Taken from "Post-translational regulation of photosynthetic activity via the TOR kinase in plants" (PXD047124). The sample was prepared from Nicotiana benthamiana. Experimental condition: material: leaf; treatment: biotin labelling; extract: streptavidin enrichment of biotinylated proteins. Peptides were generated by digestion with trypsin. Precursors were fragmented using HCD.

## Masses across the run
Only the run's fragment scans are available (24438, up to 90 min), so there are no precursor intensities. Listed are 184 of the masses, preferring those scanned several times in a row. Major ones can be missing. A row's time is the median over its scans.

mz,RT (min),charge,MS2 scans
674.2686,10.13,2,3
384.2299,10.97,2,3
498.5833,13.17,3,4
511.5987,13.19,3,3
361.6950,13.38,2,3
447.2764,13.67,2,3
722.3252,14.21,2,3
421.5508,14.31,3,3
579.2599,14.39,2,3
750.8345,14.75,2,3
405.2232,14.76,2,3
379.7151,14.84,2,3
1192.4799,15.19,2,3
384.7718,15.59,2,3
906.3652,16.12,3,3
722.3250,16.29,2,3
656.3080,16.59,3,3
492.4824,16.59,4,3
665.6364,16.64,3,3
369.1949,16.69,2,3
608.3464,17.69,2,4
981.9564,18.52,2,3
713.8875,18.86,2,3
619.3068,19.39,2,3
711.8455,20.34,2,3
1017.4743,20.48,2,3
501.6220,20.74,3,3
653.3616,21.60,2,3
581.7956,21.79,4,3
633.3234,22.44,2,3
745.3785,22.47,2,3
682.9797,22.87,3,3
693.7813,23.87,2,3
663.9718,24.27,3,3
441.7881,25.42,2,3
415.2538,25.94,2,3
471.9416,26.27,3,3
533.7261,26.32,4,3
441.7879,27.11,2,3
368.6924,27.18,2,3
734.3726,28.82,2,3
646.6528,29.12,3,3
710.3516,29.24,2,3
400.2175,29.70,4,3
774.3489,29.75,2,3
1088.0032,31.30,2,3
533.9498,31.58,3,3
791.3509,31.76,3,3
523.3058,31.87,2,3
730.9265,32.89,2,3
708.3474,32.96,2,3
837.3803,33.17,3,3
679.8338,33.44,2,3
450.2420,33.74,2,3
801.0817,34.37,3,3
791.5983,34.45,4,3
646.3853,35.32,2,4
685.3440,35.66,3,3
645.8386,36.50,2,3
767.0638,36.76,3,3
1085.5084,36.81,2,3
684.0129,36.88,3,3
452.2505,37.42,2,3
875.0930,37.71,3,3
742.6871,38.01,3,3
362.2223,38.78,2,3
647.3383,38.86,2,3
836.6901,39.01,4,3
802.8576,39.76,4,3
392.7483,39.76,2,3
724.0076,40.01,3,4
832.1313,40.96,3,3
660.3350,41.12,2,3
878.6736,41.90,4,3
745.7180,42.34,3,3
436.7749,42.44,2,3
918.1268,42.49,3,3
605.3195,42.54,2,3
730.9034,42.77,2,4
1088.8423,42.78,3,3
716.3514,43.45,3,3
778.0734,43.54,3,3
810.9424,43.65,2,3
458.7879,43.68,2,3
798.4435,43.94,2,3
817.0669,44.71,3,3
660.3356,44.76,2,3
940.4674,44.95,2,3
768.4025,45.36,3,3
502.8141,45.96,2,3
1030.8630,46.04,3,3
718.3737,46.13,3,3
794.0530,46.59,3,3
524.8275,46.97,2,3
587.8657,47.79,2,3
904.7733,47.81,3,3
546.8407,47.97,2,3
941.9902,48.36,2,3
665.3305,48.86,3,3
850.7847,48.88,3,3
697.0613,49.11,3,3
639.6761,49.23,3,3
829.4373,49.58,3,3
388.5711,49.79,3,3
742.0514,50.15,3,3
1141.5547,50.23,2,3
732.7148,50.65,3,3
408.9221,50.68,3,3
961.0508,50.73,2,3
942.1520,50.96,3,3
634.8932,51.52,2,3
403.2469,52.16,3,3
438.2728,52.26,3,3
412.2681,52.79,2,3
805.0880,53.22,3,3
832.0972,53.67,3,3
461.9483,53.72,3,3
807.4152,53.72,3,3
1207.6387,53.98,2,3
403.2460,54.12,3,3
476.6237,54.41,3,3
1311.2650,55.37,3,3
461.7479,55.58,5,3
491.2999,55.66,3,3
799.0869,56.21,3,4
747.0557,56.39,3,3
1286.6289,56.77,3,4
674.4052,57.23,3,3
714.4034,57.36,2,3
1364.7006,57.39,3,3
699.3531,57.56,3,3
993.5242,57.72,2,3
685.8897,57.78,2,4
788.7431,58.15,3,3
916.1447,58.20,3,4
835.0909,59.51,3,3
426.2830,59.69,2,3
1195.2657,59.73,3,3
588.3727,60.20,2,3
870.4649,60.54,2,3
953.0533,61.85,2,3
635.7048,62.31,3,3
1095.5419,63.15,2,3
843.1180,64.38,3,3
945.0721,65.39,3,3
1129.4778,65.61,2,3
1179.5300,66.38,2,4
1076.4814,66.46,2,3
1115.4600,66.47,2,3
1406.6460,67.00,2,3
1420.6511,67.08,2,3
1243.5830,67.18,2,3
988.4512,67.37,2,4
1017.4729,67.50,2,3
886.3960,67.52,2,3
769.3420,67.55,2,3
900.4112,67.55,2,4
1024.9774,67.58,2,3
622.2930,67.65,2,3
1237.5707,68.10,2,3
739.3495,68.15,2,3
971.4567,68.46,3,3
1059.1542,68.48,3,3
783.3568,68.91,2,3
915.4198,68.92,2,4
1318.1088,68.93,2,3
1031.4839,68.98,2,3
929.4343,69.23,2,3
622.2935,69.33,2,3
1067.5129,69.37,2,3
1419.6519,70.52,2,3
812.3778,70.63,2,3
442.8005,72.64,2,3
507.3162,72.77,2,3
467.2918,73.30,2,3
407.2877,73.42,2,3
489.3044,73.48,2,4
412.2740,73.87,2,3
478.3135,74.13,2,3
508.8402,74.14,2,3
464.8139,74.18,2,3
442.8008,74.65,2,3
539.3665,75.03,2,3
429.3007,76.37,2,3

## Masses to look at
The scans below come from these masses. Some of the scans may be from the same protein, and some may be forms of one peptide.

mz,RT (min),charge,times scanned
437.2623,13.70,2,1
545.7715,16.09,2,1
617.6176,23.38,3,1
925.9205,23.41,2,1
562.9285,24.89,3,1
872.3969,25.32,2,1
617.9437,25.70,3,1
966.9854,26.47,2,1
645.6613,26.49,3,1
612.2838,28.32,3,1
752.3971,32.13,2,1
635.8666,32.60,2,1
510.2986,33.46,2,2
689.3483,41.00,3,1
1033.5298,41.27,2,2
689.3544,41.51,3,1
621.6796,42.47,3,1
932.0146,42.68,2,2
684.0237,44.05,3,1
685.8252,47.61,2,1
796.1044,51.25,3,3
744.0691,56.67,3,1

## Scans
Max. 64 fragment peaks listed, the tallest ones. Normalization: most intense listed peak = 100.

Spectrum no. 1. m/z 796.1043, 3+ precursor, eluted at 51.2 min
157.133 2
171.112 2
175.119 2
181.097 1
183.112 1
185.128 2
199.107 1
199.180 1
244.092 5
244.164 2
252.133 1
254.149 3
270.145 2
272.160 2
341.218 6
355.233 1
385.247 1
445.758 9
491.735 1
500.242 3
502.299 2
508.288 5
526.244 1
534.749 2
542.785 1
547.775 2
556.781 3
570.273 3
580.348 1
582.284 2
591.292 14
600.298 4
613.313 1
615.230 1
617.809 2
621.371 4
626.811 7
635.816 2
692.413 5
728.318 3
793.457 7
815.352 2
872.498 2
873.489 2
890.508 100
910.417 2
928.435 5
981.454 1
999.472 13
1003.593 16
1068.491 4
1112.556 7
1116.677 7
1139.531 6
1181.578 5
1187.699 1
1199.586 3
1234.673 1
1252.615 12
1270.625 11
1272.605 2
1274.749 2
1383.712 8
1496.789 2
Peak labels: 175.12 y(1) +R, 508.29 y(4) +GIY, 621.37 y(5) +I, 692.41 y(6) +A, 793.46 y(7) +T, 890.51 y(8) +P, 445.76 y(8)^2, 1003.59 y(9) +I, 502.30 y(9)^2, 1116.68 y(10) +I, 1274.75 y(12) +SA, 615.23 b(6), 728.32 b(7) +L, 815.35 b(8) +S, 928.44 b(9) +L, 999.47 b(10) +A, 500.24 b(10)^2, 1112.56 b(11) +L, 556.78 b(11)^2, 1199.59 b(12) +S, 600.30 b(12)^2, 1270.63 b(13) +A, 635.82 b(13)^2, 1383.71 b(14) +I, 1496.79 b(15) +I, 872.50 y(8)-H2O, 873.49 y(8)-NH3, 910.42 b(9)-H2O, 981.45 b(10)-H2O, 547.78 b(11)-H2O^2, 1181.58 b(12)-H2O, 591.29 b(12)-H2O^2, 1252.62 b(13)-H2O, 626.81 b(13)-H2O^2, 157.13 int. LA-CO, 171.11 int. IG, 181.10 int. PT-H2O, 185.13 int. LA, 199.11 int. PT, 252.13 int. PTA-H2O, 254.15 int. SLA-H2O, 270.15 int. PTA, 272.16 int. SLA, 355.23 int. AIGI, 385.25 int. LSLA
Top hit: TSSSDHLSLALSAIIPTAIGIYR, confident
Source protein: Translocase of chloroplast 159, chloroplastic-like (LOC142161645, A0AC58TTH2, Nicotiana tabacum)

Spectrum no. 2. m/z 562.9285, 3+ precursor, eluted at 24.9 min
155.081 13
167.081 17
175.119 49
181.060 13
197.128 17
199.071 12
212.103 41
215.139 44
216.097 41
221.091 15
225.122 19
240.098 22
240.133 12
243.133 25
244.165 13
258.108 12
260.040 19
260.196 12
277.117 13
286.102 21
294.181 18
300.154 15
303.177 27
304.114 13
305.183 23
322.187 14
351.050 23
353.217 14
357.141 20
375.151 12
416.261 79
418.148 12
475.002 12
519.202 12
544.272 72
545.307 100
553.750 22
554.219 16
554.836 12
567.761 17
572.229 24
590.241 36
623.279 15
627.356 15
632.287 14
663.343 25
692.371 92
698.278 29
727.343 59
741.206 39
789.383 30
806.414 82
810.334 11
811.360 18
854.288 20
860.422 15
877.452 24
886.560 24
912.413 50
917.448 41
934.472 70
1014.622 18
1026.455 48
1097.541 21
Peak labels: 175.12 y(1) +R, 303.18 y(2) +Q, 416.26 y(3) +L, 545.31 y(4) +E, 692.37 y(5) +F, 806.41 y(6) +N, 877.45 y(7) +A, 934.47 y(8) +G, 1097.54 y(9) +Y, 216.10 b(2) +SQ, 519.20 b(5) +SDT, 590.24 b(6) +A, 789.38 y(6)-NH3, 860.42 y(7)-NH3, 917.45 y(8)-NH3, 727.34 y(13)-H2O^2, 199.07 b(2)-NH3, 286.10 b(3)-NH3, 572.23 b(6)-H2O, 215.14 int. EL-CO, 221.09 int. YG, 225.12 int. EL-H2O, 243.13 int. EL, 277.12 int. FE, 304.11 int. SDT, 375.15 int. SDTA
Top hit: SQSDTAYGANFELQR, confident
Source protein: Translocase of chloroplast 159, chloroplastic-like (LOC142161645, A0AC58TTH2, Nicotiana tabacum)

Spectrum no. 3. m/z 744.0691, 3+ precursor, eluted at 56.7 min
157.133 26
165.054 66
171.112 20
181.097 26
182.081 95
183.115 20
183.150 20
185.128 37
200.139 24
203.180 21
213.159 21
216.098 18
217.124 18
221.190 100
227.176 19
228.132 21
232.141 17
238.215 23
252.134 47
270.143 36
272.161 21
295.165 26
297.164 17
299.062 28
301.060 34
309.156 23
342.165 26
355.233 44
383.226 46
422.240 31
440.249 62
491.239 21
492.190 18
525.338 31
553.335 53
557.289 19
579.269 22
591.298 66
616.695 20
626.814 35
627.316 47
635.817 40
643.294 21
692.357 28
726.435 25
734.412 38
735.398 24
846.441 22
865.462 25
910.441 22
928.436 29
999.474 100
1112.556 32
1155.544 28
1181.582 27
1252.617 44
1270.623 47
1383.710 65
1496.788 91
Relative to scan 1, this peptide measures about 156.11 Da lighter. Shared peaks include that scan's b(9), b(10), b(11), b(13), b(13)^2, b(14) and b(15). Moved by the same mass: scan 1's y(8) to 734.41 (y(7) here).
Peak labels: 182.08 y(1) +Y, 295.17 y(2) +I, 734.41 y(7), 928.44 b(9), 999.47 b(10) +A, 1112.56 b(11) +L, 1270.62 b(13) +SA, 635.82 b(13)^2, 1383.71 b(14) +I, 692.36 b(14)^2, 1496.79 b(15) +I, 491.24 b(10)-H2O^2, 1181.58 b(12)-H2O, 591.30 b(12)-H2O^2, 1252.62 b(13)-H2O, 626.81 b(13)-H2O^2, 252.13 int. PTA-H2O, 270.14 int. PTA, 272.16 int. SLA, 355.23 int. AIGI, 383.23 int. IPTA, 440.25 int. PTAIG, 553.34 int. PTAIGI, 627.32 b(13)-H2O^2 13C
Top hit: TSSSDHLSLALSAIIPTAIGIY, probable
Source protein: Translocase of chloroplast 159, chloroplastic-like (LOC142161645, A0AC58TTH2, Nicotiana tabacum)

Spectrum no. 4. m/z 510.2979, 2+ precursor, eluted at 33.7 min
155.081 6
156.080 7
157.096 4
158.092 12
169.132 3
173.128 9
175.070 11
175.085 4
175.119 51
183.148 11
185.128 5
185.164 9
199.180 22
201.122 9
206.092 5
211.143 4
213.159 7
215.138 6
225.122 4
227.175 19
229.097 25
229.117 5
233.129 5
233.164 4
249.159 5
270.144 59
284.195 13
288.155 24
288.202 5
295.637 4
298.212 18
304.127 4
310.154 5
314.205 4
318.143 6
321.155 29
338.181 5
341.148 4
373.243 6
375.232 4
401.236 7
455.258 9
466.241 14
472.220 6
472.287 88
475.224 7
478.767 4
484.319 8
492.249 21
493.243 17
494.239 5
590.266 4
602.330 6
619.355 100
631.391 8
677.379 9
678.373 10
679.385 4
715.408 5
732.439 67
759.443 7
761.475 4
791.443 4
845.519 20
Peak labels: 175.12 y(1) +R, 288.20 y(2) +L, 375.23 y(3) +S, 472.29 y(4) +P, 619.36 y(5) +F, 732.44 y(6) +L, 845.52 y(7) +L, 175.07 b(2) +SS, 288.16 b(3) +L, 401.24 b(4) +L, 158.09 y(1)-NH3, 455.26 y(4)-NH3, 602.33 y(5)-NH3, 715.41 y(6)-NH3, 270.14 b(3)-H2O, 373.24 a(4), 173.13 int. SL-CO, 199.18 int. LL-CO, 201.12 int. SL, 227.18 int. LL, 314.21 int. SLL
Top hit: SSLLFPSLR, confident
Source protein: Protein NEDD1 isoform X1 (LOC104244053, A0A1U7Y6T8, Nicotiana sylvestris)

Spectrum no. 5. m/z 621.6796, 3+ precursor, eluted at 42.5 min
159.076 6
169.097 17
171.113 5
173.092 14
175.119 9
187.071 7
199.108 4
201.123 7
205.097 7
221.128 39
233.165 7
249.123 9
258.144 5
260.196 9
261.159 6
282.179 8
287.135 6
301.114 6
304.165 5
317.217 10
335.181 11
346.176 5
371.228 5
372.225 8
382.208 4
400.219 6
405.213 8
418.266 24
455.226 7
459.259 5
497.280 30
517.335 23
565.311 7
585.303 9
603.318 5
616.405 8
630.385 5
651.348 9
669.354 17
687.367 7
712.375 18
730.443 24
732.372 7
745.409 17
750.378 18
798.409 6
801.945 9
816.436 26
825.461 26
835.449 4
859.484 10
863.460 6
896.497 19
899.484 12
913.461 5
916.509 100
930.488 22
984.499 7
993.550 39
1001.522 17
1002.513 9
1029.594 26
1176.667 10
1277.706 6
Peak labels: 260.20 y(2) +LK, 317.22 y(3) +G, 418.27 y(4) +T, 517.34 y(5) +V, 616.41 y(6) +V, 730.44 y(7) +N, 859.48 y(8) +E, 916.51 y(9) +G, 1029.59 y(10) +L, 1176.67 y(11) +F, 1277.71 y(12) +T, 173.09 b(2) +TA, 287.14 b(4) +GG, 400.22 b(5) +I, 687.37 b(8) +SVT, 201.12 y(4)-NH3^2, 899.48 y(9)-NH3, 382.21 b(5)-H2O, 669.35 b(8)-H2O, 372.23 a(5), 159.08 int. TG, 171.11 int. GI, 187.07 int. GE, 221.13 int. TF-CO, 233.17 int. FL-CO, 249.12 int. TF, 258.14 int. GIS, 261.16 int. FL, 301.11 int. GEN, 371.23 int. VTGL
Top hit: TAGGISVTFLGENVVTGLK, confident
Source protein: Translocase of chloroplast 159, chloroplastic-like (LOC142161645, A0AC58TTH2, Nicotiana tabacum)
Probable second peptide in the scan: FGVTPTFLANADQLEIK [z=3] - 205.10 b(2), 304.17 b(3), 405.21 b(4), 630.39 y(5), 745.41 y(6), 750.38 b(7), 863.46 b(8), 930.49 y(8), 1001.52 y(9)

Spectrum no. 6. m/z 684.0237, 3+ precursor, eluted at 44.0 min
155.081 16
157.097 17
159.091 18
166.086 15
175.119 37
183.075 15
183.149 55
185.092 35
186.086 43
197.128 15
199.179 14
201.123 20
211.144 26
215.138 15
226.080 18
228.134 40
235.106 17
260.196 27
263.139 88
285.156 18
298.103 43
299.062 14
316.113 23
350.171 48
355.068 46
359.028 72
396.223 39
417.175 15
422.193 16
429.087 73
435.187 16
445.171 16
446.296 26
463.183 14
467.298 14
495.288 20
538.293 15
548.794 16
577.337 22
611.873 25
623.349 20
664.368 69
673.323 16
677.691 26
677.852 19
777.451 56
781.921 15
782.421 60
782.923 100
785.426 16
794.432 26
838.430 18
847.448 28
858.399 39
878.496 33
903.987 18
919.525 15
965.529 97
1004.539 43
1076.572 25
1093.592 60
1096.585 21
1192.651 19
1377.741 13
Peak labels: 260.20 y(2) +IK, 446.30 y(4) +SV, 577.34 y(5) +M, 664.37 y(6) +S, 777.45 y(7) +L, 878.50 y(8) +T, 965.53 y(9) +S, 1093.59 y(10) +Q, 1192.65 y(11) +V, 1377.74 y(13) +GQ, 794.43 y(15)^2 +PI, 316.11 b(3) +EAD, 463.18 b(4) +F, 673.32 b(6) +PI, 858.40 b(8) +GQ, 215.14 y(4)-NH3^2, 1076.57 y(10)-NH3, 538.29 y(10)-H2O^2, 785.43 y(15)-H2O^2, 183.08 b(2)-H2O, 298.10 b(3)-H2O, 445.17 b(4)-H2O, 435.19 a(4), 285.16 int. GQV, 396.22 int. PIGQ, 495.29 int. PIGQV, 623.35 int. PIGQVQ
Top hit: EADFPIGQVQSTLSMSVIK, confident
Source protein: Translocase of chloroplast 159, chloroplastic-like (LOC142161645, A0AC58TTH2, Nicotiana tabacum)

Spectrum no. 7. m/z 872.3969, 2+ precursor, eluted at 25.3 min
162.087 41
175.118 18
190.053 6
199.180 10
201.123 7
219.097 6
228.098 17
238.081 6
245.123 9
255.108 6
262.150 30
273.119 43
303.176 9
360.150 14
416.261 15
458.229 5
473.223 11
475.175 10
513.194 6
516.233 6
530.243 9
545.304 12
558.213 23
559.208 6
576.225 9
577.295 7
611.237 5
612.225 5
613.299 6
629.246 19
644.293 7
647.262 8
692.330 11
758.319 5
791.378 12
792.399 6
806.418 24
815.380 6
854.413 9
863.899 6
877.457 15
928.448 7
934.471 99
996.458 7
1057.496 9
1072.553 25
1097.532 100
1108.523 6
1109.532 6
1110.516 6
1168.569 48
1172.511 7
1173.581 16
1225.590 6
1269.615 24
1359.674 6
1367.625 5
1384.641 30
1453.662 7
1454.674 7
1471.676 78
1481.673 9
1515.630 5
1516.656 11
Against scan 2, this peptide measures about 57.02 Da heavier. The peaks in common include scan 2's y(1), y(2), y(3), y(4), y(6), y(7), y(8) and y(9). Shifted by that mass: that scan's b(2) to 273.12, b(5) to 576.23, b(6) to 647.26.
Peak labels: 175.12 y(1) +R, 303.18 y(2) +Q, 416.26 y(3) +L, 545.30 y(4) +E, 806.42 y(6) +NF, 877.46 y(7) +A, 934.47 y(8) +G, 1097.53 y(9) +Y, 1168.57 y(10) +A, 1269.62 y(11) +T, 1384.64 y(12) +D, 1471.68 y(13) +S, 273.12 b(2) +[+57.0215]-SQ, 360.15 b(3) +S, 475.18 b(4) +D, 576.23 b(5) +T, 647.26 b(6) +A, 1367.63 y(12)-NH3, 1453.66 y(13)-H2O, 255.11 b(2)-H2O, 558.21 b(5)-H2O, 629.25 b(6)-H2O, 245.12 a(2), 1454.67 y(13)-H2O 13C
Top hit: [+57.0215]-SQSDTAYGANFELQR, likely
Source protein: Translocase of chloroplast 159, chloroplastic-like (LOC142161645, A0AC58TTH2, Nicotiana tabacum), if the peptide is right

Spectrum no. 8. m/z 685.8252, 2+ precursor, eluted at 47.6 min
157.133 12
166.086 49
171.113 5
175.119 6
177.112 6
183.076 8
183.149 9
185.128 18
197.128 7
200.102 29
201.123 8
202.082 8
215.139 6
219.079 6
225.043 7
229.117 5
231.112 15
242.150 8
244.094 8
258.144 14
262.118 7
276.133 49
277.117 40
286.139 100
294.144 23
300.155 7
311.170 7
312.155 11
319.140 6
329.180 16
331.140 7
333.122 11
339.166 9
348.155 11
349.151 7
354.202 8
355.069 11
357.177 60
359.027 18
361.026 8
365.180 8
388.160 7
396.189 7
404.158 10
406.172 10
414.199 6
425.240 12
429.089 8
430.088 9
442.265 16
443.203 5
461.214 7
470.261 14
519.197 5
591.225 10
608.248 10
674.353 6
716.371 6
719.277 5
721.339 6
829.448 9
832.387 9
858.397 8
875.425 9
Peak labels: 166.09 y(1) +F, 294.14 y(2) +Q, 365.18 y(3) +A, 286.14 b(3) +GDL, 357.18 b(4) +A, 470.26 b(5) +L, 674.35 b(7) +GF, 875.43 b(9) +NS, 276.13 y(2)-H2O, 277.12 y(2)-NH3, 348.16 y(3)-NH3, 339.17 b(4)-H2O, 858.40 b(9)-NH3, 258.14 a(3), 329.18 a(4), 442.27 a(5), 157.13 int. LA-CO, 171.11 int. LG, 185.13 int. LA, 200.10 int. AQ, 201.12 int. DL-CO, 202.08 int. NS, 219.08 int. SM, 229.12 int. DL, 242.15 int. ALG, 262.12 int. FN, 300.16 int. DLA, 319.14 int. GFN, 331.14 int. MAQ, 333.12 int. NSM, 349.15 int. FNS, 404.16 int. NSMA, 406.17 int. GFNS
Top hit: GDLALGFNSMAQF, confident
Source protein: Translocase of chloroplast 159, chloroplastic-like (LOC142161645, A0AC58TTH2, Nicotiana tabacum)

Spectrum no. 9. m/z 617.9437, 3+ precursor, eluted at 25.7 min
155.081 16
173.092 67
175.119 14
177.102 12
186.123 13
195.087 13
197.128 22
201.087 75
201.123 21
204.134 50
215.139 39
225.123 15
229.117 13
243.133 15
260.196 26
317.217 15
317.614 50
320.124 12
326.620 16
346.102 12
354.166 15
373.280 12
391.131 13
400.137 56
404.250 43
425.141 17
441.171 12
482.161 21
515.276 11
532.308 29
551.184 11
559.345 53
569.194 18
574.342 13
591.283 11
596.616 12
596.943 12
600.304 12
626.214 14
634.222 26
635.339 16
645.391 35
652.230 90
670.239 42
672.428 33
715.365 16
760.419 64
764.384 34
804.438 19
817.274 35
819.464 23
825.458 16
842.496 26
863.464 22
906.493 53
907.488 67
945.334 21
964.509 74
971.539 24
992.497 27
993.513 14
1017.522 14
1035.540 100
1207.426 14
Peak labels: 204.13 y(2) +GK, 317.22 y(3) +I, 404.25 y(4) +S, 532.31 y(5) +Q, 645.39 y(6) +I, 760.42 y(7) +D, 907.49 y(8) +F, 964.51 y(9) +G, 1035.54 y(10) +A, 195.09 b(2) +HG, 425.14 b(4) +DN[+0.9840], 482.16 b(5) +G, 569.19 b(6) +S, 670.24 b(7) +T, 817.27 b(8) +M[+15.9949], 945.33 b(10) +AG, 1207.43 b(12) +FD, 186.12 y(2)-H2O, 515.28 y(5)-NH3, 551.18 b(6)-H2O, 652.23 b(7)-H2O, 326.62 b(7)-H2O^2, 400.14 b(8)-H2O^2, 201.12 int. SI, 229.12 int. DI, 320.12 int. GFD
Top hit: HGDN[+0.9840]GSTM[+15.9949]AGFDIQSIGK, confident
Source protein: Translocase of chloroplast 159, chloroplastic-like (LOC142161645, A0AC58TTH2, Nicotiana tabacum)

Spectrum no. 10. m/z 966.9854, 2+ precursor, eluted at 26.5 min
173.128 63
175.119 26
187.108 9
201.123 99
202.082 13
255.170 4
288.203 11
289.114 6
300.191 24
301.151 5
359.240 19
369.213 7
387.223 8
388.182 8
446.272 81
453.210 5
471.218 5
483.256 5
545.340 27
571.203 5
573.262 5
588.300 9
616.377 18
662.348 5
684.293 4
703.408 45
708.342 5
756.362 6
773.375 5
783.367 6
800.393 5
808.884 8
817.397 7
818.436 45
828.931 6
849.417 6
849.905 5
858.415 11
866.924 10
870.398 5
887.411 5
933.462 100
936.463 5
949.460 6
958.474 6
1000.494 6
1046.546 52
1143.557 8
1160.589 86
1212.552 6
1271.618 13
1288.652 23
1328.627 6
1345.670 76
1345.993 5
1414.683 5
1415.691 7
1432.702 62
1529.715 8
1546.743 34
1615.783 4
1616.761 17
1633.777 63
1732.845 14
Peak labels: 175.12 y(1) +R, 288.20 y(2) +L, 359.24 y(3) +A, 446.27 y(4) +S, 545.34 y(5) +V, 616.38 y(6) +A, 703.41 y(7) +S, 818.44 y(8) +D, 933.46 y(9) +D, 1046.55 y(10) +L, 1160.59 y(11) +N, 1288.65 y(12) +Q, 1345.67 y(13) +G, 1432.70 y(14) +S, 1546.74 y(15) +N, 1633.78 y(16) +S, 817.40 y(16)^2, 1732.85 y(17) +V, 866.92 y(17)^2, 201.12 b(2) +TV, 300.19 b(3) +V, 387.22 b(4) +S, 588.30 b(6) +NS, 773.38 b(8) +GQ, 1143.56 y(11)-NH3, 1271.62 y(12)-NH3, 1414.68 y(14)-H2O, 708.34 y(14)-NH3^2, 1529.72 y(15)-NH3, 1616.76 y(16)-NH3, 808.88 y(16)-NH3^2, 858.42 y(17)-NH3^2, 369.21 b(4)-H2O, 483.26 b(5)-H2O, 870.40 b(9)-NH3, 1212.55 b(12)-H2O, 173.13 a(2), 958.47 prec-NH3^2, 187.11 int. VS, 202.08 int. SN, 289.11 int. SNS, 301.15 int. VSN, 388.18 int. VSNS, 471.22 int. QNLD, 1415.69 y(14)-H2O 13C
Top hit: TVVSNSGQNLDDSAVSALR, confident
Source protein: Protein YLS9 (LOC104233741, A0A1U7XGA6, Nicotiana sylvestris)

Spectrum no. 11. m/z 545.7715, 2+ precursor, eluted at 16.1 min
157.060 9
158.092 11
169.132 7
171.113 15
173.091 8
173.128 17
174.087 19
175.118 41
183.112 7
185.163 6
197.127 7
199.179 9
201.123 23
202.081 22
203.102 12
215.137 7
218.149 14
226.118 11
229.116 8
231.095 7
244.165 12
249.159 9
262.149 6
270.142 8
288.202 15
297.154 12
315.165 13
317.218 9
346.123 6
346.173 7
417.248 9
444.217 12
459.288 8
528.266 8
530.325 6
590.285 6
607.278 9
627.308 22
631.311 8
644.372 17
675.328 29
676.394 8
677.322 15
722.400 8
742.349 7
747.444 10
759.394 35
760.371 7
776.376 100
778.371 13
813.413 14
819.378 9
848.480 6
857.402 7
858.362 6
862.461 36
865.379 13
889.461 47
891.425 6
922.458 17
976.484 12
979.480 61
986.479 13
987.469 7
Peak labels: 175.12 y(1) +R, 288.20 y(2) +L, 417.25 y(3) +E, 675.33 y(5) +EE, 776.38 y(6) +T, 889.46 y(7) +L, 976.48 y(8) +S, 202.08 b(2) +NS, 315.17 b(3) +L, 158.09 y(1)-NH3, 297.15 b(3)-H2O, 174.09 a(2)
Top hit: NSLTEEELR, confident
Source protein: UDP-galactose transporter 2-like (LOC104230384, A0A1U7WNG0, Nicotiana sylvestris)

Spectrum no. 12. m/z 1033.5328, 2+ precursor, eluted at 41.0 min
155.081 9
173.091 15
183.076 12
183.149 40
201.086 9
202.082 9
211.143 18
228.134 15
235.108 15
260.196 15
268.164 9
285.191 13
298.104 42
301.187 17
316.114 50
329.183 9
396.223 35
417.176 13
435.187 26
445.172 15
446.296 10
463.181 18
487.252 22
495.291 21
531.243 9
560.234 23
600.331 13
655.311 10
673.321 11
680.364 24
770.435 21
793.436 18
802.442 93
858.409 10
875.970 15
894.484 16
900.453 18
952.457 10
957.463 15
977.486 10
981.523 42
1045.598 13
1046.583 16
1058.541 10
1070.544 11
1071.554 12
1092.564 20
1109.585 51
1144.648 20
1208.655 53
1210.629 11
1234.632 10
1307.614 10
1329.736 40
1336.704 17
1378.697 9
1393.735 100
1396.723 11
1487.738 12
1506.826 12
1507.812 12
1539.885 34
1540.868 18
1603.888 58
Compared with scan 6, the neutral mass is about 16.00 Da heavier. The peaks in common include that scan's b(3), b(4), b(6), b(8), y(2) and y(4). Shifted by that mass: that scan's y(6) to 680.36, y(7) to 793.44, y(8) to 894.48, y(9) to 981.52, y(10) to 1109.59.
Peak labels: 260.20 y(2) +IK, 446.30 y(4) +SV, 680.36 y(6) +SM[+15.9949], 793.44 y(7) +L, 894.48 y(8) +T, 981.52 y(9) +S, 1109.59 y(10) +Q, 1208.66 y(11) +V, 1336.70 y(12) +Q, 1393.74 y(13) +G, 1506.83 y(14) +I, 1603.89 y(15) +P, 802.44 y(15)^2, 875.97 y(16)^2 +F, 201.09 b(2) +EA, 316.11 b(3) +D, 463.18 b(4) +F, 560.23 b(5) +P, 673.32 b(6) +I, 858.41 b(8) +GQ, 957.46 b(9) +V, 1092.56 y(10)-NH3, 1144.65 y(11)-CH4SO, 1329.74 y(13)-CH4SO, 770.44 y(15)-CH4SO^2, 183.08 b(2)-H2O, 298.10 b(3)-H2O, 445.17 b(4)-H2O, 655.31 b(6)-H2O, 173.09 a(2), 435.19 a(4), 183.15 int. PI-CO, 211.14 int. PI, 228.13 int. QV, 268.16 int. PIG, 396.22 int. PIGQ, 495.29 int. PIGQV
Top hit: EADFPIGQVQSTLSM[+15.9949]SVIK, probable
Source protein: Translocase of chloroplast 159, chloroplastic-like (LOC142161645, A0AC58TTH2, Nicotiana tabacum)

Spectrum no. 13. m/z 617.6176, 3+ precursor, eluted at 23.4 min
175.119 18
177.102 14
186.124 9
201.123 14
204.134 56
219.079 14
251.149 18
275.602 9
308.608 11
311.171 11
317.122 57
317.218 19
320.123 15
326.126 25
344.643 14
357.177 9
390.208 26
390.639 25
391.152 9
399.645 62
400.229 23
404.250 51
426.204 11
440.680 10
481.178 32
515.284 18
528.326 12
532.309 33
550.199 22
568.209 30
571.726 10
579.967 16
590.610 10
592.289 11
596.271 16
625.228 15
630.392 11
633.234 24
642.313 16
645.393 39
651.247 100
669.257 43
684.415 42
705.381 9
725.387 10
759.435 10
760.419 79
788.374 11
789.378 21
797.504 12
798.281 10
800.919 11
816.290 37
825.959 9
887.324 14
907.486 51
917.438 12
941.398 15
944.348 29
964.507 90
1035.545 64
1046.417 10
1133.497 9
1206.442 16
Compared with scan 9, the neutral mass is about 0.98 Da lighter. The peaks in common include scan 9's y(3), y(4), y(5), y(6), y(7), y(8), y(9) and y(10). Moved by the same mass: scan 9's b(5) to 481.18, b(6) to 568.21, b(7) to 669.26, b(8) to 816.29, b(10) to 944.35.
Peak labels: 204.13 y(2) +GK, 317.22 y(3) +I, 404.25 y(4) +S, 532.31 y(5) +Q, 645.39 y(6) +I, 760.42 y(7) +D, 907.49 y(8) +F, 964.51 y(9) +G, 1035.55 y(10) +A, 642.31 y(12)^2 +TM[+15.9949], 481.18 b(5), 568.21 b(6) +S, 669.26 b(7) +T, 816.29 b(8) +M[+15.9949], 887.32 b(9) +A, 944.35 b(10) +G, 1206.44 b(12) +FD, 186.12 y(2)-H2O, 515.28 y(5)-NH3, 550.20 b(6)-H2O, 275.60 b(6)-H2O^2, 651.25 b(7)-H2O, 326.13 b(7)-H2O^2, 798.28 b(8)-H2O, 399.65 b(8)-H2O^2, 201.12 int. SI, 219.08 int. M[+15.9949]A, 320.12 int. GFD, 357.18 int. DIQ
Top hit: HGDNGSTM[+15.9949]AGFDIQSIGK, confident
Source protein: Translocase of chloroplast 159, chloroplastic-like (LOC142161645, A0AC58TTH2, Nicotiana tabacum)

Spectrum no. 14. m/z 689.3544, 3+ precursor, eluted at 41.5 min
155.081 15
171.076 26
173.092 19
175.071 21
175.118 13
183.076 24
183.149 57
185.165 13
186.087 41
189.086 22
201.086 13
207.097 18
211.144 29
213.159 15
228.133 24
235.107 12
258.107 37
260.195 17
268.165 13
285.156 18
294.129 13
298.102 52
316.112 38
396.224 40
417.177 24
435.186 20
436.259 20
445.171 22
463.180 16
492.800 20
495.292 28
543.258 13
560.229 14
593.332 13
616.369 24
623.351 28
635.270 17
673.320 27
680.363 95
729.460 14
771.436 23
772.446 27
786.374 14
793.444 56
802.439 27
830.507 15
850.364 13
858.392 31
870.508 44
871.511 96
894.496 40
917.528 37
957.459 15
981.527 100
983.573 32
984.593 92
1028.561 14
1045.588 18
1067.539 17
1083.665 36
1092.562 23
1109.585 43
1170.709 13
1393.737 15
The same neutral mass as scan 12, at another charge. The peaks in common include that scan's y(2), y(6), y(7), y(8), y(9), y(10), y(13) and y(15)^2.
Peak labels: 260.20 y(2) +IK, 593.33 y(5) +M[+15.9949]SV, 680.36 y(6) +S, 793.44 y(7) +L, 894.50 y(8) +T, 981.53 y(9) +S, 1109.59 y(10) +Q, 1393.74 y(13) +GQV, 802.44 y(15)^2 +PI, 201.09 b(2) +EA, 316.11 b(3) +D, 463.18 b(4) +F, 560.23 b(5) +P, 673.32 b(6) +I, 858.39 b(8) +GQ, 957.46 b(9) +V, 616.37 y(6)-CH4SO, 917.53 y(9)-CH4SO, 1045.59 y(10)-CH4SO, 1092.56 y(10)-NH3, 183.08 b(2)-H2O, 298.10 b(3)-H2O, 445.17 b(4)-H2O, 173.09 a(2), 435.19 a(4), 268.17 int. PIG, 285.16 int. GQV, 396.22 int. PIGQ, 495.29 int. PIGQV, 623.35 int. PIGQVQ
Top hit: EADFPIGQVQSTLSM[+15.9949]SVIK, confident
Source protein: Translocase of chloroplast 159, chloroplastic-like (LOC142161645, A0AC58TTH2, Nicotiana tabacum)

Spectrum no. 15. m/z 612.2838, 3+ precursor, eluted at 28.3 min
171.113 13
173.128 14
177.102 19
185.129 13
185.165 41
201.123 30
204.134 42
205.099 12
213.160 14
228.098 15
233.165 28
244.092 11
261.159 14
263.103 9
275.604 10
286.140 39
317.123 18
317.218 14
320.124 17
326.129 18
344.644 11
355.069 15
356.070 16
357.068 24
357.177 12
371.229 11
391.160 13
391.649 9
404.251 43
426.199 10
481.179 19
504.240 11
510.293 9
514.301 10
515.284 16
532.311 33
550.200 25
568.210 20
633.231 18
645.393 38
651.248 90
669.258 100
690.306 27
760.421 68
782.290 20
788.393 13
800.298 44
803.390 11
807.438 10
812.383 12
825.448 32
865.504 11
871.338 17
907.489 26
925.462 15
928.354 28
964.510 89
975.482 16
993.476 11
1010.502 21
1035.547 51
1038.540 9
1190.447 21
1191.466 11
Compared with scan 13, the neutral mass is about 16.00 Da lighter. Recurring here: scan 13's y(3), y(4), y(5), y(6), y(7), y(8), y(9) and y(10). Moved by the same mass: scan 13's b(8) to 800.30, b(9) to 871.34, b(10) to 928.35, b(12) to 1190.45.
Peak labels: 204.13 y(2) +GK, 317.22 y(3) +I, 404.25 y(4) +S, 532.31 y(5) +Q, 645.39 y(6) +I, 760.42 y(7) +D, 907.49 y(8) +F, 964.51 y(9) +G, 1035.55 y(10) +A, 481.18 b(5), 568.21 b(6) +S, 669.26 b(7) +T, 800.30 b(8) +M, 871.34 b(9) +A, 928.35 b(10) +G, 1190.45 b(12) +FD, 514.30 y(5)-H2O, 515.28 y(5)-NH3, 550.20 b(6)-H2O, 275.60 b(6)-H2O^2, 651.25 b(7)-H2O, 326.13 b(7)-H2O^2, 782.29 b(8)-H2O, 391.65 b(8)-H2O^2, 171.11 int. IG, 173.13 int. SI-CO, 177.10 int. GF-CO, 201.12 int. SI, 205.10 int. GF, 263.10 int. FD, 320.12 int. GFD, 357.18 int. DIQ, 391.16 int. AGFD
Top hit: HGDNGSTMAGFDIQSIGK, confident
Source protein: Translocase of chloroplast 159, chloroplastic-like (LOC142161645, A0AC58TTH2, Nicotiana tabacum)

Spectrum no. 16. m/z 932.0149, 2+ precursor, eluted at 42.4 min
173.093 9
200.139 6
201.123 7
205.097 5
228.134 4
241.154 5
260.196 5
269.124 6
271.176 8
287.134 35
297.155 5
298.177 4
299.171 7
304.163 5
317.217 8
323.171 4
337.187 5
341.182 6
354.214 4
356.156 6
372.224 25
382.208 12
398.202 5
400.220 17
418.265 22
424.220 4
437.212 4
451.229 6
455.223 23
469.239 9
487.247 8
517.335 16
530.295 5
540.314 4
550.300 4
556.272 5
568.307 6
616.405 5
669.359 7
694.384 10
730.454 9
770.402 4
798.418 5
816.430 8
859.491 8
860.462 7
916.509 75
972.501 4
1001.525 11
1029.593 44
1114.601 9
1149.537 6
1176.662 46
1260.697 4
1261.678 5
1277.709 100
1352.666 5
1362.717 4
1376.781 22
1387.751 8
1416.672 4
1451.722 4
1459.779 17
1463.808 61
The same neutral mass as scan 5, at another charge and at about the same time. Recurring here: scan 5's y(5), y(6), y(7), y(8), y(9), y(10), y(11) and y(12).
Peak labels: 260.20 y(2) +LK, 317.22 y(3) +G, 418.27 y(4) +T, 517.34 y(5) +V, 616.41 y(6) +V, 730.45 y(7) +N, 859.49 y(8) +E, 916.51 y(9) +G, 1029.59 y(10) +L, 1176.66 y(11) +F, 1277.71 y(12) +T, 1376.78 y(13) +V, 1463.81 y(14) +S, 173.09 b(2) +TA, 287.13 b(4) +GG, 400.22 b(5) +I, 487.25 b(6) +S, 1260.70 y(12)-NH3, 269.12 b(4)-H2O, 382.21 b(5)-H2O, 469.24 b(6)-H2O, 568.31 b(7)-H2O, 669.36 b(8)-H2O, 816.43 b(9)-H2O, 372.22 a(5), 201.12 int. IS, 228.13 int. GGI, 299.17 int. AGGI
Top hit: TAGGISVTFLGENVVTGLK, confident
Source protein: Translocase of chloroplast 159, chloroplastic-like (LOC142161645, A0AC58TTH2, Nicotiana tabacum)

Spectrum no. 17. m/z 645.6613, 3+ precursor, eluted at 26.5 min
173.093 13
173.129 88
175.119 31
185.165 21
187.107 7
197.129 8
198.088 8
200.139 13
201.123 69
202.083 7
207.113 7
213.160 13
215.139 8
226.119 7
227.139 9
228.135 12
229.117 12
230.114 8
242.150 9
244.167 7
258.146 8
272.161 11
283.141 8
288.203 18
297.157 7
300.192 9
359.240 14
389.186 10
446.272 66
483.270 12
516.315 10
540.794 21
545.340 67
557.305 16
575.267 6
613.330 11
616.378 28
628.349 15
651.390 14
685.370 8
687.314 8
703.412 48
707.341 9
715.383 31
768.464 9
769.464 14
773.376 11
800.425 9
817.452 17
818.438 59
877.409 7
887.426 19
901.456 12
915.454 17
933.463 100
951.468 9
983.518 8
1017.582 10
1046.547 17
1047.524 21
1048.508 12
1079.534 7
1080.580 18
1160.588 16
Peak labels: 175.12 y(1) +R, 288.20 y(2) +L, 359.24 y(3) +A, 446.27 y(4) +S, 545.34 y(5) +V, 616.38 y(6) +A, 703.41 y(7) +S, 818.44 y(8) +D, 933.46 y(9) +D, 1046.55 y(10) +L, 1160.59 y(11) +N, 201.12 b(2) +TV, 300.19 b(3) +V, 773.38 b(8), 887.43 b(9) +N, 800.43 y(8)-H2O, 915.45 y(9)-H2O, 173.13 a(2), 187.11 int. VS, 200.14 int. NL-CO, 202.08 int. SN, 228.14 int. NL, 229.12 int. LD, 258.15 int. SAV, 272.16 int. SAL
Top hit: TVVSNSGQNLDDSAVSALR as its M+2 isotope, confident
Source protein: Protein YLS9 (LOC104233741, A0A1U7XGA6, Nicotiana sylvestris)

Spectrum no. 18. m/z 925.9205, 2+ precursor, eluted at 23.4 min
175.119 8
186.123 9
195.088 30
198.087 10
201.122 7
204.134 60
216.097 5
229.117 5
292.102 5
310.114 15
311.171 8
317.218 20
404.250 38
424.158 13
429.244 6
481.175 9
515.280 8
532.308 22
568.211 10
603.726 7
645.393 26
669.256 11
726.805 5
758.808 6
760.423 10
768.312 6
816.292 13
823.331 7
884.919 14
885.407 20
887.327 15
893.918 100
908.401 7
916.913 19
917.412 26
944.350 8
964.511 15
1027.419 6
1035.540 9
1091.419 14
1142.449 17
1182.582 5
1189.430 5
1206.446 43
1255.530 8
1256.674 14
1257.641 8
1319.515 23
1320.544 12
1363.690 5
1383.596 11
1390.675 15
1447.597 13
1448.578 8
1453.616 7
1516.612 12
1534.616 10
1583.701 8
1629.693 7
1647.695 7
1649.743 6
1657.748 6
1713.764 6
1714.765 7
Same neutral mass as scan 13, in a different charge state and at about the same time. Recurring here: scan 13's y(2), y(3), y(4), y(5), y(6), y(7), y(9) and y(10).
Peak labels: 204.13 y(2) +GK, 317.22 y(3) +I, 404.25 y(4) +S, 532.31 y(5) +Q, 645.39 y(6) +I, 760.42 y(7) +D, 964.51 y(9) +GF, 1035.54 y(10) +A, 1182.58 y(11) +M[+15.9949], 1713.76 y(17), 195.09 b(2) +HG, 310.11 b(3) +D, 424.16 b(4) +N, 481.18 b(5) +G, 568.21 b(6) +S, 669.26 b(7) +T, 816.29 b(8) +M[+15.9949], 887.33 b(9) +A, 944.35 b(10) +G, 1091.42 b(11) +F, 1206.45 b(12) +D, 603.73 b(12)^2, 1447.60 b(14) +IQ, 1534.62 b(15) +S, 1647.70 b(16) +I, 186.12 y(2)-H2O, 515.28 y(5)-NH3, 1363.69 y(14)-CH4SO, 292.10 b(3)-H2O, 823.33 b(9)-CH4SO, 1027.42 b(11)-CH4SO, 1142.45 b(12)-CH4SO, 1189.43 b(12)-NH3, 1255.53 b(13)-CH4SO, 1383.60 b(14)-CH4SO, 1516.61 b(15)-H2O, 758.81 b(15)-H2O^2, 1583.70 b(16)-CH4SO, 1629.69 b(16)-H2O, 893.92 prec-CH4SO^2, 916.91 prec-H2O^2, 917.41 prec-NH3^2, 198.09 int. QS-H2O, 201.12 int. SI, 216.10 int. QS, 229.12 int. DI, 1714.77 y(17) 13C
Top hit: HGDNGSTM[+15.9949]AGFDIQSIGK, confident
Source protein: Translocase of chloroplast 159, chloroplastic-like (LOC142161645, A0AC58TTH2, Nicotiana tabacum)

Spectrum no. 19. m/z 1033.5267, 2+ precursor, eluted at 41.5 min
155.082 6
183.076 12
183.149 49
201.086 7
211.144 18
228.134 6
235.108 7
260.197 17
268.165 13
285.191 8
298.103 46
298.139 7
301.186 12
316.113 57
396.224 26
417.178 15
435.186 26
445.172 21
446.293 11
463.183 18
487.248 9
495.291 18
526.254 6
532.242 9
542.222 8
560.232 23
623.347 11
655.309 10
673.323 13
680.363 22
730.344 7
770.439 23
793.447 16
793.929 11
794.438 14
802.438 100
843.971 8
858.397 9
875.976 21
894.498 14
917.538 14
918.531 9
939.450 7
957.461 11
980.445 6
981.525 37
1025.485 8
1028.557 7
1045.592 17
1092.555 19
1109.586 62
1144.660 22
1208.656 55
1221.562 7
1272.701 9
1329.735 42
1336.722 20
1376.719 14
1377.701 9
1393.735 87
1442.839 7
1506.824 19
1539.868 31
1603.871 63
The same neutral mass as scan 14, at another charge and at about the same time. Recurring here: scan 14's y(2), y(6), y(7), y(8), y(9), y(10), y(13) and y(15)^2.
Peak labels: 260.20 y(2) +IK, 446.29 y(4) +SV, 680.36 y(6) +SM[+15.9949], 793.45 y(7) +L, 894.50 y(8) +T, 981.53 y(9) +S, 1109.59 y(10) +Q, 1208.66 y(11) +V, 1336.72 y(12) +Q, 1393.74 y(13) +G, 1506.82 y(14) +I, 1603.87 y(15) +P, 802.44 y(15)^2, 875.98 y(16)^2 +F, 201.09 b(2) +EA, 316.11 b(3) +D, 463.18 b(4) +F, 560.23 b(5) +P, 673.32 b(6) +I, 730.34 b(7) +G, 858.40 b(8) +Q, 957.46 b(9) +V, 1045.59 y(10)-CH4SO, 1092.56 y(10)-NH3, 1144.66 y(11)-CH4SO, 1329.74 y(13)-CH4SO, 1376.72 y(13)-NH3, 1539.87 y(15)-CH4SO, 770.44 y(15)-CH4SO^2, 793.93 y(15)-NH3^2, 843.97 y(16)-CH4SO^2, 183.08 b(2)-H2O, 298.10 b(3)-H2O, 445.17 b(4)-H2O, 542.22 b(5)-H2O, 655.31 b(6)-H2O, 939.45 b(9)-H2O, 435.19 a(4), 532.24 a(5), 183.15 int. PI-CO, 211.14 int. PI, 228.13 int. QV, 268.17 int. PIG, 396.22 int. PIGQ, 495.29 int. PIGQV, 623.35 int. PIGQVQ, 794.44 y(15)-NH3^2 13C
Top hit: EADFPIGQVQSTLSM[+15.9949]SVIK, confident
Source protein: Translocase of chloroplast 159, chloroplastic-like (LOC142161645, A0AC58TTH2, Nicotiana tabacum)

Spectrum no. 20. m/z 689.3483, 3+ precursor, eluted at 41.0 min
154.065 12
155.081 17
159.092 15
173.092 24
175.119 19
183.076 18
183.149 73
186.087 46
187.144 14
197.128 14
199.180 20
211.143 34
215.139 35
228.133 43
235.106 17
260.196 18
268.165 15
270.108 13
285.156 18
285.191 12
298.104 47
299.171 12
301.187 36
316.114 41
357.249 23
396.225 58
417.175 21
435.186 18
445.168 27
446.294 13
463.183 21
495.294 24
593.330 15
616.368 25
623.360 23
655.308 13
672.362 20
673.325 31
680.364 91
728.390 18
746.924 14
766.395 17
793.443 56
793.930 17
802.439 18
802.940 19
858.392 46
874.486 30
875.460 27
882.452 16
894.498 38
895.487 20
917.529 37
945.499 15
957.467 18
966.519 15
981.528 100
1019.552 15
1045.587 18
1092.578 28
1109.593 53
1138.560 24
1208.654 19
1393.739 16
Same neutral mass as scan 19, at another charge. Recurring here: scan 19's y(6), y(7), y(8), y(9), y(10), y(11), y(13) and y(15)^2.
Peak labels: 260.20 y(2) +IK, 446.29 y(4) +SV, 593.33 y(5) +M[+15.9949], 680.36 y(6) +S, 793.44 y(7) +L, 894.50 y(8) +T, 981.53 y(9) +S, 1109.59 y(10) +Q, 1208.65 y(11) +V, 1393.74 y(13) +GQ, 802.44 y(15)^2 +PI, 316.11 b(3) +EAD, 463.18 b(4) +F, 673.33 b(6) +PI, 858.39 b(8) +GQ, 957.47 b(9) +V, 215.14 y(4)-NH3^2, 616.37 y(6)-CH4SO, 917.53 y(9)-CH4SO, 1045.59 y(10)-CH4SO, 793.93 y(15)-NH3^2, 183.08 b(2)-H2O, 298.10 b(3)-H2O, 445.17 b(4)-H2O, 655.31 b(6)-H2O, 173.09 a(2), 435.19 a(4), 183.15 int. PI-CO, 186.09 int. GQ, 211.14 int. PI, 228.13 int. QV, 268.17 int. PIG, 285.16 int. GQV, 299.17 int. IGQ, 396.23 int. PIGQ, 495.29 int. PIGQV, 802.94 y(15)^2 13C
Top hit: EADFPIGQVQSTLSM[+15.9949]SVIK, probable
Source protein: Translocase of chloroplast 159, chloroplastic-like (LOC142161645, A0AC58TTH2, Nicotiana tabacum)

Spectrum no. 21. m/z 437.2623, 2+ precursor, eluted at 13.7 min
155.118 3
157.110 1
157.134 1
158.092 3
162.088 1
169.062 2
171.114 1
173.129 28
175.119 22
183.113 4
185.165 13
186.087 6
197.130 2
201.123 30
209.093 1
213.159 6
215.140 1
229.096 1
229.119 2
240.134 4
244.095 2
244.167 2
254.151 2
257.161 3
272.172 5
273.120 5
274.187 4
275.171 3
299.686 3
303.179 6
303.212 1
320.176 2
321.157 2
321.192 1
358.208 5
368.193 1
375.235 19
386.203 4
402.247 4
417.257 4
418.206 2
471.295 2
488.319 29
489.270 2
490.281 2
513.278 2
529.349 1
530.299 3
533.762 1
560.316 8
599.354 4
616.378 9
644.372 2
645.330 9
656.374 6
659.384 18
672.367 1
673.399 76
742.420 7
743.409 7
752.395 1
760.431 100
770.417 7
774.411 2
Peak labels: 175.12 y(1) +R, 274.19 y(2) +V, 375.24 y(3) +T, 488.32 y(4) +I, 616.38 y(5) +Q, 673.40 y(6) +G, 760.43 y(7) +S, 201.12 b(2) +LS, 386.20 b(4) +GQ, 157.11 y(1)-H2O, 158.09 y(1)-NH3, 257.16 y(2)-NH3, 358.21 y(3)-NH3, 471.30 y(4)-NH3, 599.35 y(5)-NH3, 299.69 y(5)-H2O^2, 656.37 y(6)-NH3, 742.42 y(7)-H2O, 743.41 y(7)-NH3, 183.11 b(2)-H2O, 240.13 b(3)-H2O, 368.19 b(4)-H2O, 173.13 a(2), 186.09 int. GQ, 197.13 int. IT-H2O, 215.14 int. IT, 273.12 int. SGQ
Top hit: LSGQITVR, confident
Source protein: Translocase of chloroplast 159, chloroplastic-like (LOC142161645, A0AC58TTH2, Nicotiana tabacum)

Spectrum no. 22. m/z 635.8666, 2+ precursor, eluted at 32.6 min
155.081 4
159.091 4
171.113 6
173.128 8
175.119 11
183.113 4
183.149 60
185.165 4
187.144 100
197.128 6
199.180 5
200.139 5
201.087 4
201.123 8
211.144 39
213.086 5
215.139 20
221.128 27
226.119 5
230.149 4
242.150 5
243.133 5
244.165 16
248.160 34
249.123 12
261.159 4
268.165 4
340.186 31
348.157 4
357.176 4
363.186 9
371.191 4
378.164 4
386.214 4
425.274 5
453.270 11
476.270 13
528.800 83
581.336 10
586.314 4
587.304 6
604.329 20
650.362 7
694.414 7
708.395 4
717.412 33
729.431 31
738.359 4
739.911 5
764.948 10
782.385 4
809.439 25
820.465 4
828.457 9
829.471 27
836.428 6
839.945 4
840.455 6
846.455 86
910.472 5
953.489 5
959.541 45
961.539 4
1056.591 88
Peak labels: 248.16 y(2) +TK, 363.19 y(3) +D, 476.27 y(4) +L, 604.33 y(5) +Q, 717.41 y(6) +I, 846.46 y(7) +E, 959.54 y(8) +L, 1056.59 y(9) +P, 528.80 y(9)^2, 215.14 b(2) +TL, 425.27 b(4) +PL, 230.15 y(2)-H2O, 586.31 y(5)-H2O, 587.30 y(5)-NH3, 197.13 b(2)-H2O, 187.14 a(2), 183.15 int. LP-CO, 211.14 int. LP, 242.15 int. IQ, 243.13 int. LE, 340.19 int. PLE, 357.18 int. QLD, 371.19 int. EIQ, 453.27 int. LPLE, 694.41 int. PLEIQL
Top hit: TLPLEIQLDTK, confident
Source protein: Protein YLS9 (LOC104233741, A0A1U7XGA6, Nicotiana sylvestris)

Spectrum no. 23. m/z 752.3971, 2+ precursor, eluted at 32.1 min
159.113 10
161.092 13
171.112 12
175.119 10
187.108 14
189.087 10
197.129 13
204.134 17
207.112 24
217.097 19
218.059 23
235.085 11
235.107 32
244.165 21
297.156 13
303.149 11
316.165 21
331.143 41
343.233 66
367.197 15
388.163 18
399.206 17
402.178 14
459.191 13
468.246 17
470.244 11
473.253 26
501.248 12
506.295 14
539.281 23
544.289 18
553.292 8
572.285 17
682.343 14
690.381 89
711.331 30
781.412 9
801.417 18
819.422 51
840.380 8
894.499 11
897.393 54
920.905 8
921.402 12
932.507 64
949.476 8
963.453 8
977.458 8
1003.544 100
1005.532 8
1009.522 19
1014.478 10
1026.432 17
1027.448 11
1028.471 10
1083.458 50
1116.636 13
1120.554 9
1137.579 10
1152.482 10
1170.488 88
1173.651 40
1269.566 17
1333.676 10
Peak labels: 343.23 y(3) +PVK, 506.30 y(4) +Y, 690.38 y(6) +PS, 819.42 y(7) +E, 932.51 y(8) +I, 1003.54 y(9) +A, 1116.64 y(10) +L, 1173.65 y(11) +G, 1333.68 y(12) +C[+57.0215], 171.11 b(2) +GL, 331.14 b(3) +C[+57.0215], 388.16 b(4) +G, 501.25 b(5) +L, 572.29 b(6) +A, 801.42 y(7)-H2O, 303.15 a(3), 473.25 a(5), 544.29 a(6), 197.13 int. PV, 218.06 int. C[+57.0215]G, 402.18 int. C[+57.0215]GLA
Top hit: GLC[+57.0215]GLAIEPSYPVK, confident
Source protein: Actinidain (A0A1S5WM37, Nicotiana benthamiana)
Probable second peptide in the scan: FSVSGEGEGDATYGK [z=2] - 204.13 y(2), 235.11 b(2), 367.20 y(3), 468.25 y(4), 539.28 y(5), 711.33 y(7), 897.39 y(9), 1026.43 y(10), 1083.46 y(11), 1170.49 y(12)

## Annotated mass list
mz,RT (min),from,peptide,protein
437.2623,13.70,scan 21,LSGQITVR,"Translocase of chloroplast 159, chloroplastic-like (A0AC58TTH2)"
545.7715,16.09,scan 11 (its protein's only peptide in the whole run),NSLTEEELR,UDP-galactose transporter 2-like (A0A1U7WNG0) (rests on one peptide)
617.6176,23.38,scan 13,HGDNGSTM[+15.9949]AGFDIQSIGK,"Translocase of chloroplast 159, chloroplastic-like (A0AC58TTH2)"
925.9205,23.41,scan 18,HGDNGSTM[+15.9949]AGFDIQSIGK,"Translocase of chloroplast 159, chloroplastic-like (A0AC58TTH2)"
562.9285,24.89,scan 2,SQSDTAYGANFELQR,"Translocase of chloroplast 159, chloroplastic-like (A0AC58TTH2)"
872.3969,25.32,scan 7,[+57.0215]-SQSDTAYGANFELQR (uncertain),"Translocase of chloroplast 159, chloroplastic-like (A0AC58TTH2), if the peptide is right"
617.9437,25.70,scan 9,HGDN[+0.9840]GSTM[+15.9949]AGFDIQSIGK,"Translocase of chloroplast 159, chloroplastic-like (A0AC58TTH2)"
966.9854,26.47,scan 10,TVVSNSGQNLDDSAVSALR,Protein YLS9 (A0A1U7XGA6)
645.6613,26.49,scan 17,TVVSNSGQNLDDSAVSALR as its M+2 isotope,Protein YLS9 (A0A1U7XGA6)
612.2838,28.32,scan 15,HGDNGSTMAGFDIQSIGK,"Translocase of chloroplast 159, chloroplastic-like (A0AC58TTH2)"
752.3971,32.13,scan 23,GLC[+57.0215]GLAIEPSYPVK,Actinidain (A0A1S5WM37)
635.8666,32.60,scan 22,TLPLEIQLDTK,Protein YLS9 (A0A1U7XGA6)
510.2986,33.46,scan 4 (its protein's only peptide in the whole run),SSLLFPSLR,Protein NEDD1 isoform X1 (A0A1U7Y6T8) (rests on one peptide)
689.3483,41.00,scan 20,EADFPIGQVQSTLSM[+15.9949]SVIK,"Translocase of chloroplast 159, chloroplastic-like (A0AC58TTH2)"
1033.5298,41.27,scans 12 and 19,EADFPIGQVQSTLSM[+15.9949]SVIK,"Translocase of chloroplast 159, chloroplastic-like (A0AC58TTH2)"
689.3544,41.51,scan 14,EADFPIGQVQSTLSM[+15.9949]SVIK,"Translocase of chloroplast 159, chloroplastic-like (A0AC58TTH2)"
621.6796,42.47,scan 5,TAGGISVTFLGENVVTGLK,"Translocase of chloroplast 159, chloroplastic-like (A0AC58TTH2)"
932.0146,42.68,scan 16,TAGGISVTFLGENVVTGLK,"Translocase of chloroplast 159, chloroplastic-like (A0AC58TTH2)"
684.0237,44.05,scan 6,EADFPIGQVQSTLSMSVIK,"Translocase of chloroplast 159, chloroplastic-like (A0AC58TTH2)"
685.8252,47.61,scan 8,GDLALGFNSMAQF,"Translocase of chloroplast 159, chloroplastic-like (A0AC58TTH2)"
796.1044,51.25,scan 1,TSSSDHLSLALSAIIPTAIGIYR,"Translocase of chloroplast 159, chloroplastic-like (A0AC58TTH2)"
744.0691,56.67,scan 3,TSSSDHLSLALSAIIPTAIGIY,"Translocase of chloroplast 159, chloroplastic-like (A0AC58TTH2)"

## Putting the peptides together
- Scans 1, 2, 3, 5, 6, 8, 9, 12, 13, 14, 15, 16, 18, 19, 20 and 21: 8 peptides of Translocase of chloroplast 159, chloroplastic-like (LOC142161645, A0AC58TTH2, Nicotiana tabacum). These scans cover residues 1294-1311, 1331-1349, 1371-1385, 1387-1405, 1408-1420 and 1438-1468 of its 1481 residues. Scan 7 may belong here too.
- Scans 10, 17 and 22: 2 peptides of Protein YLS9 (LOC104233741, A0A1U7XGA6, Nicotiana sylvestris). These scans cover residues 168-186 and 194-204 of its 259 residues.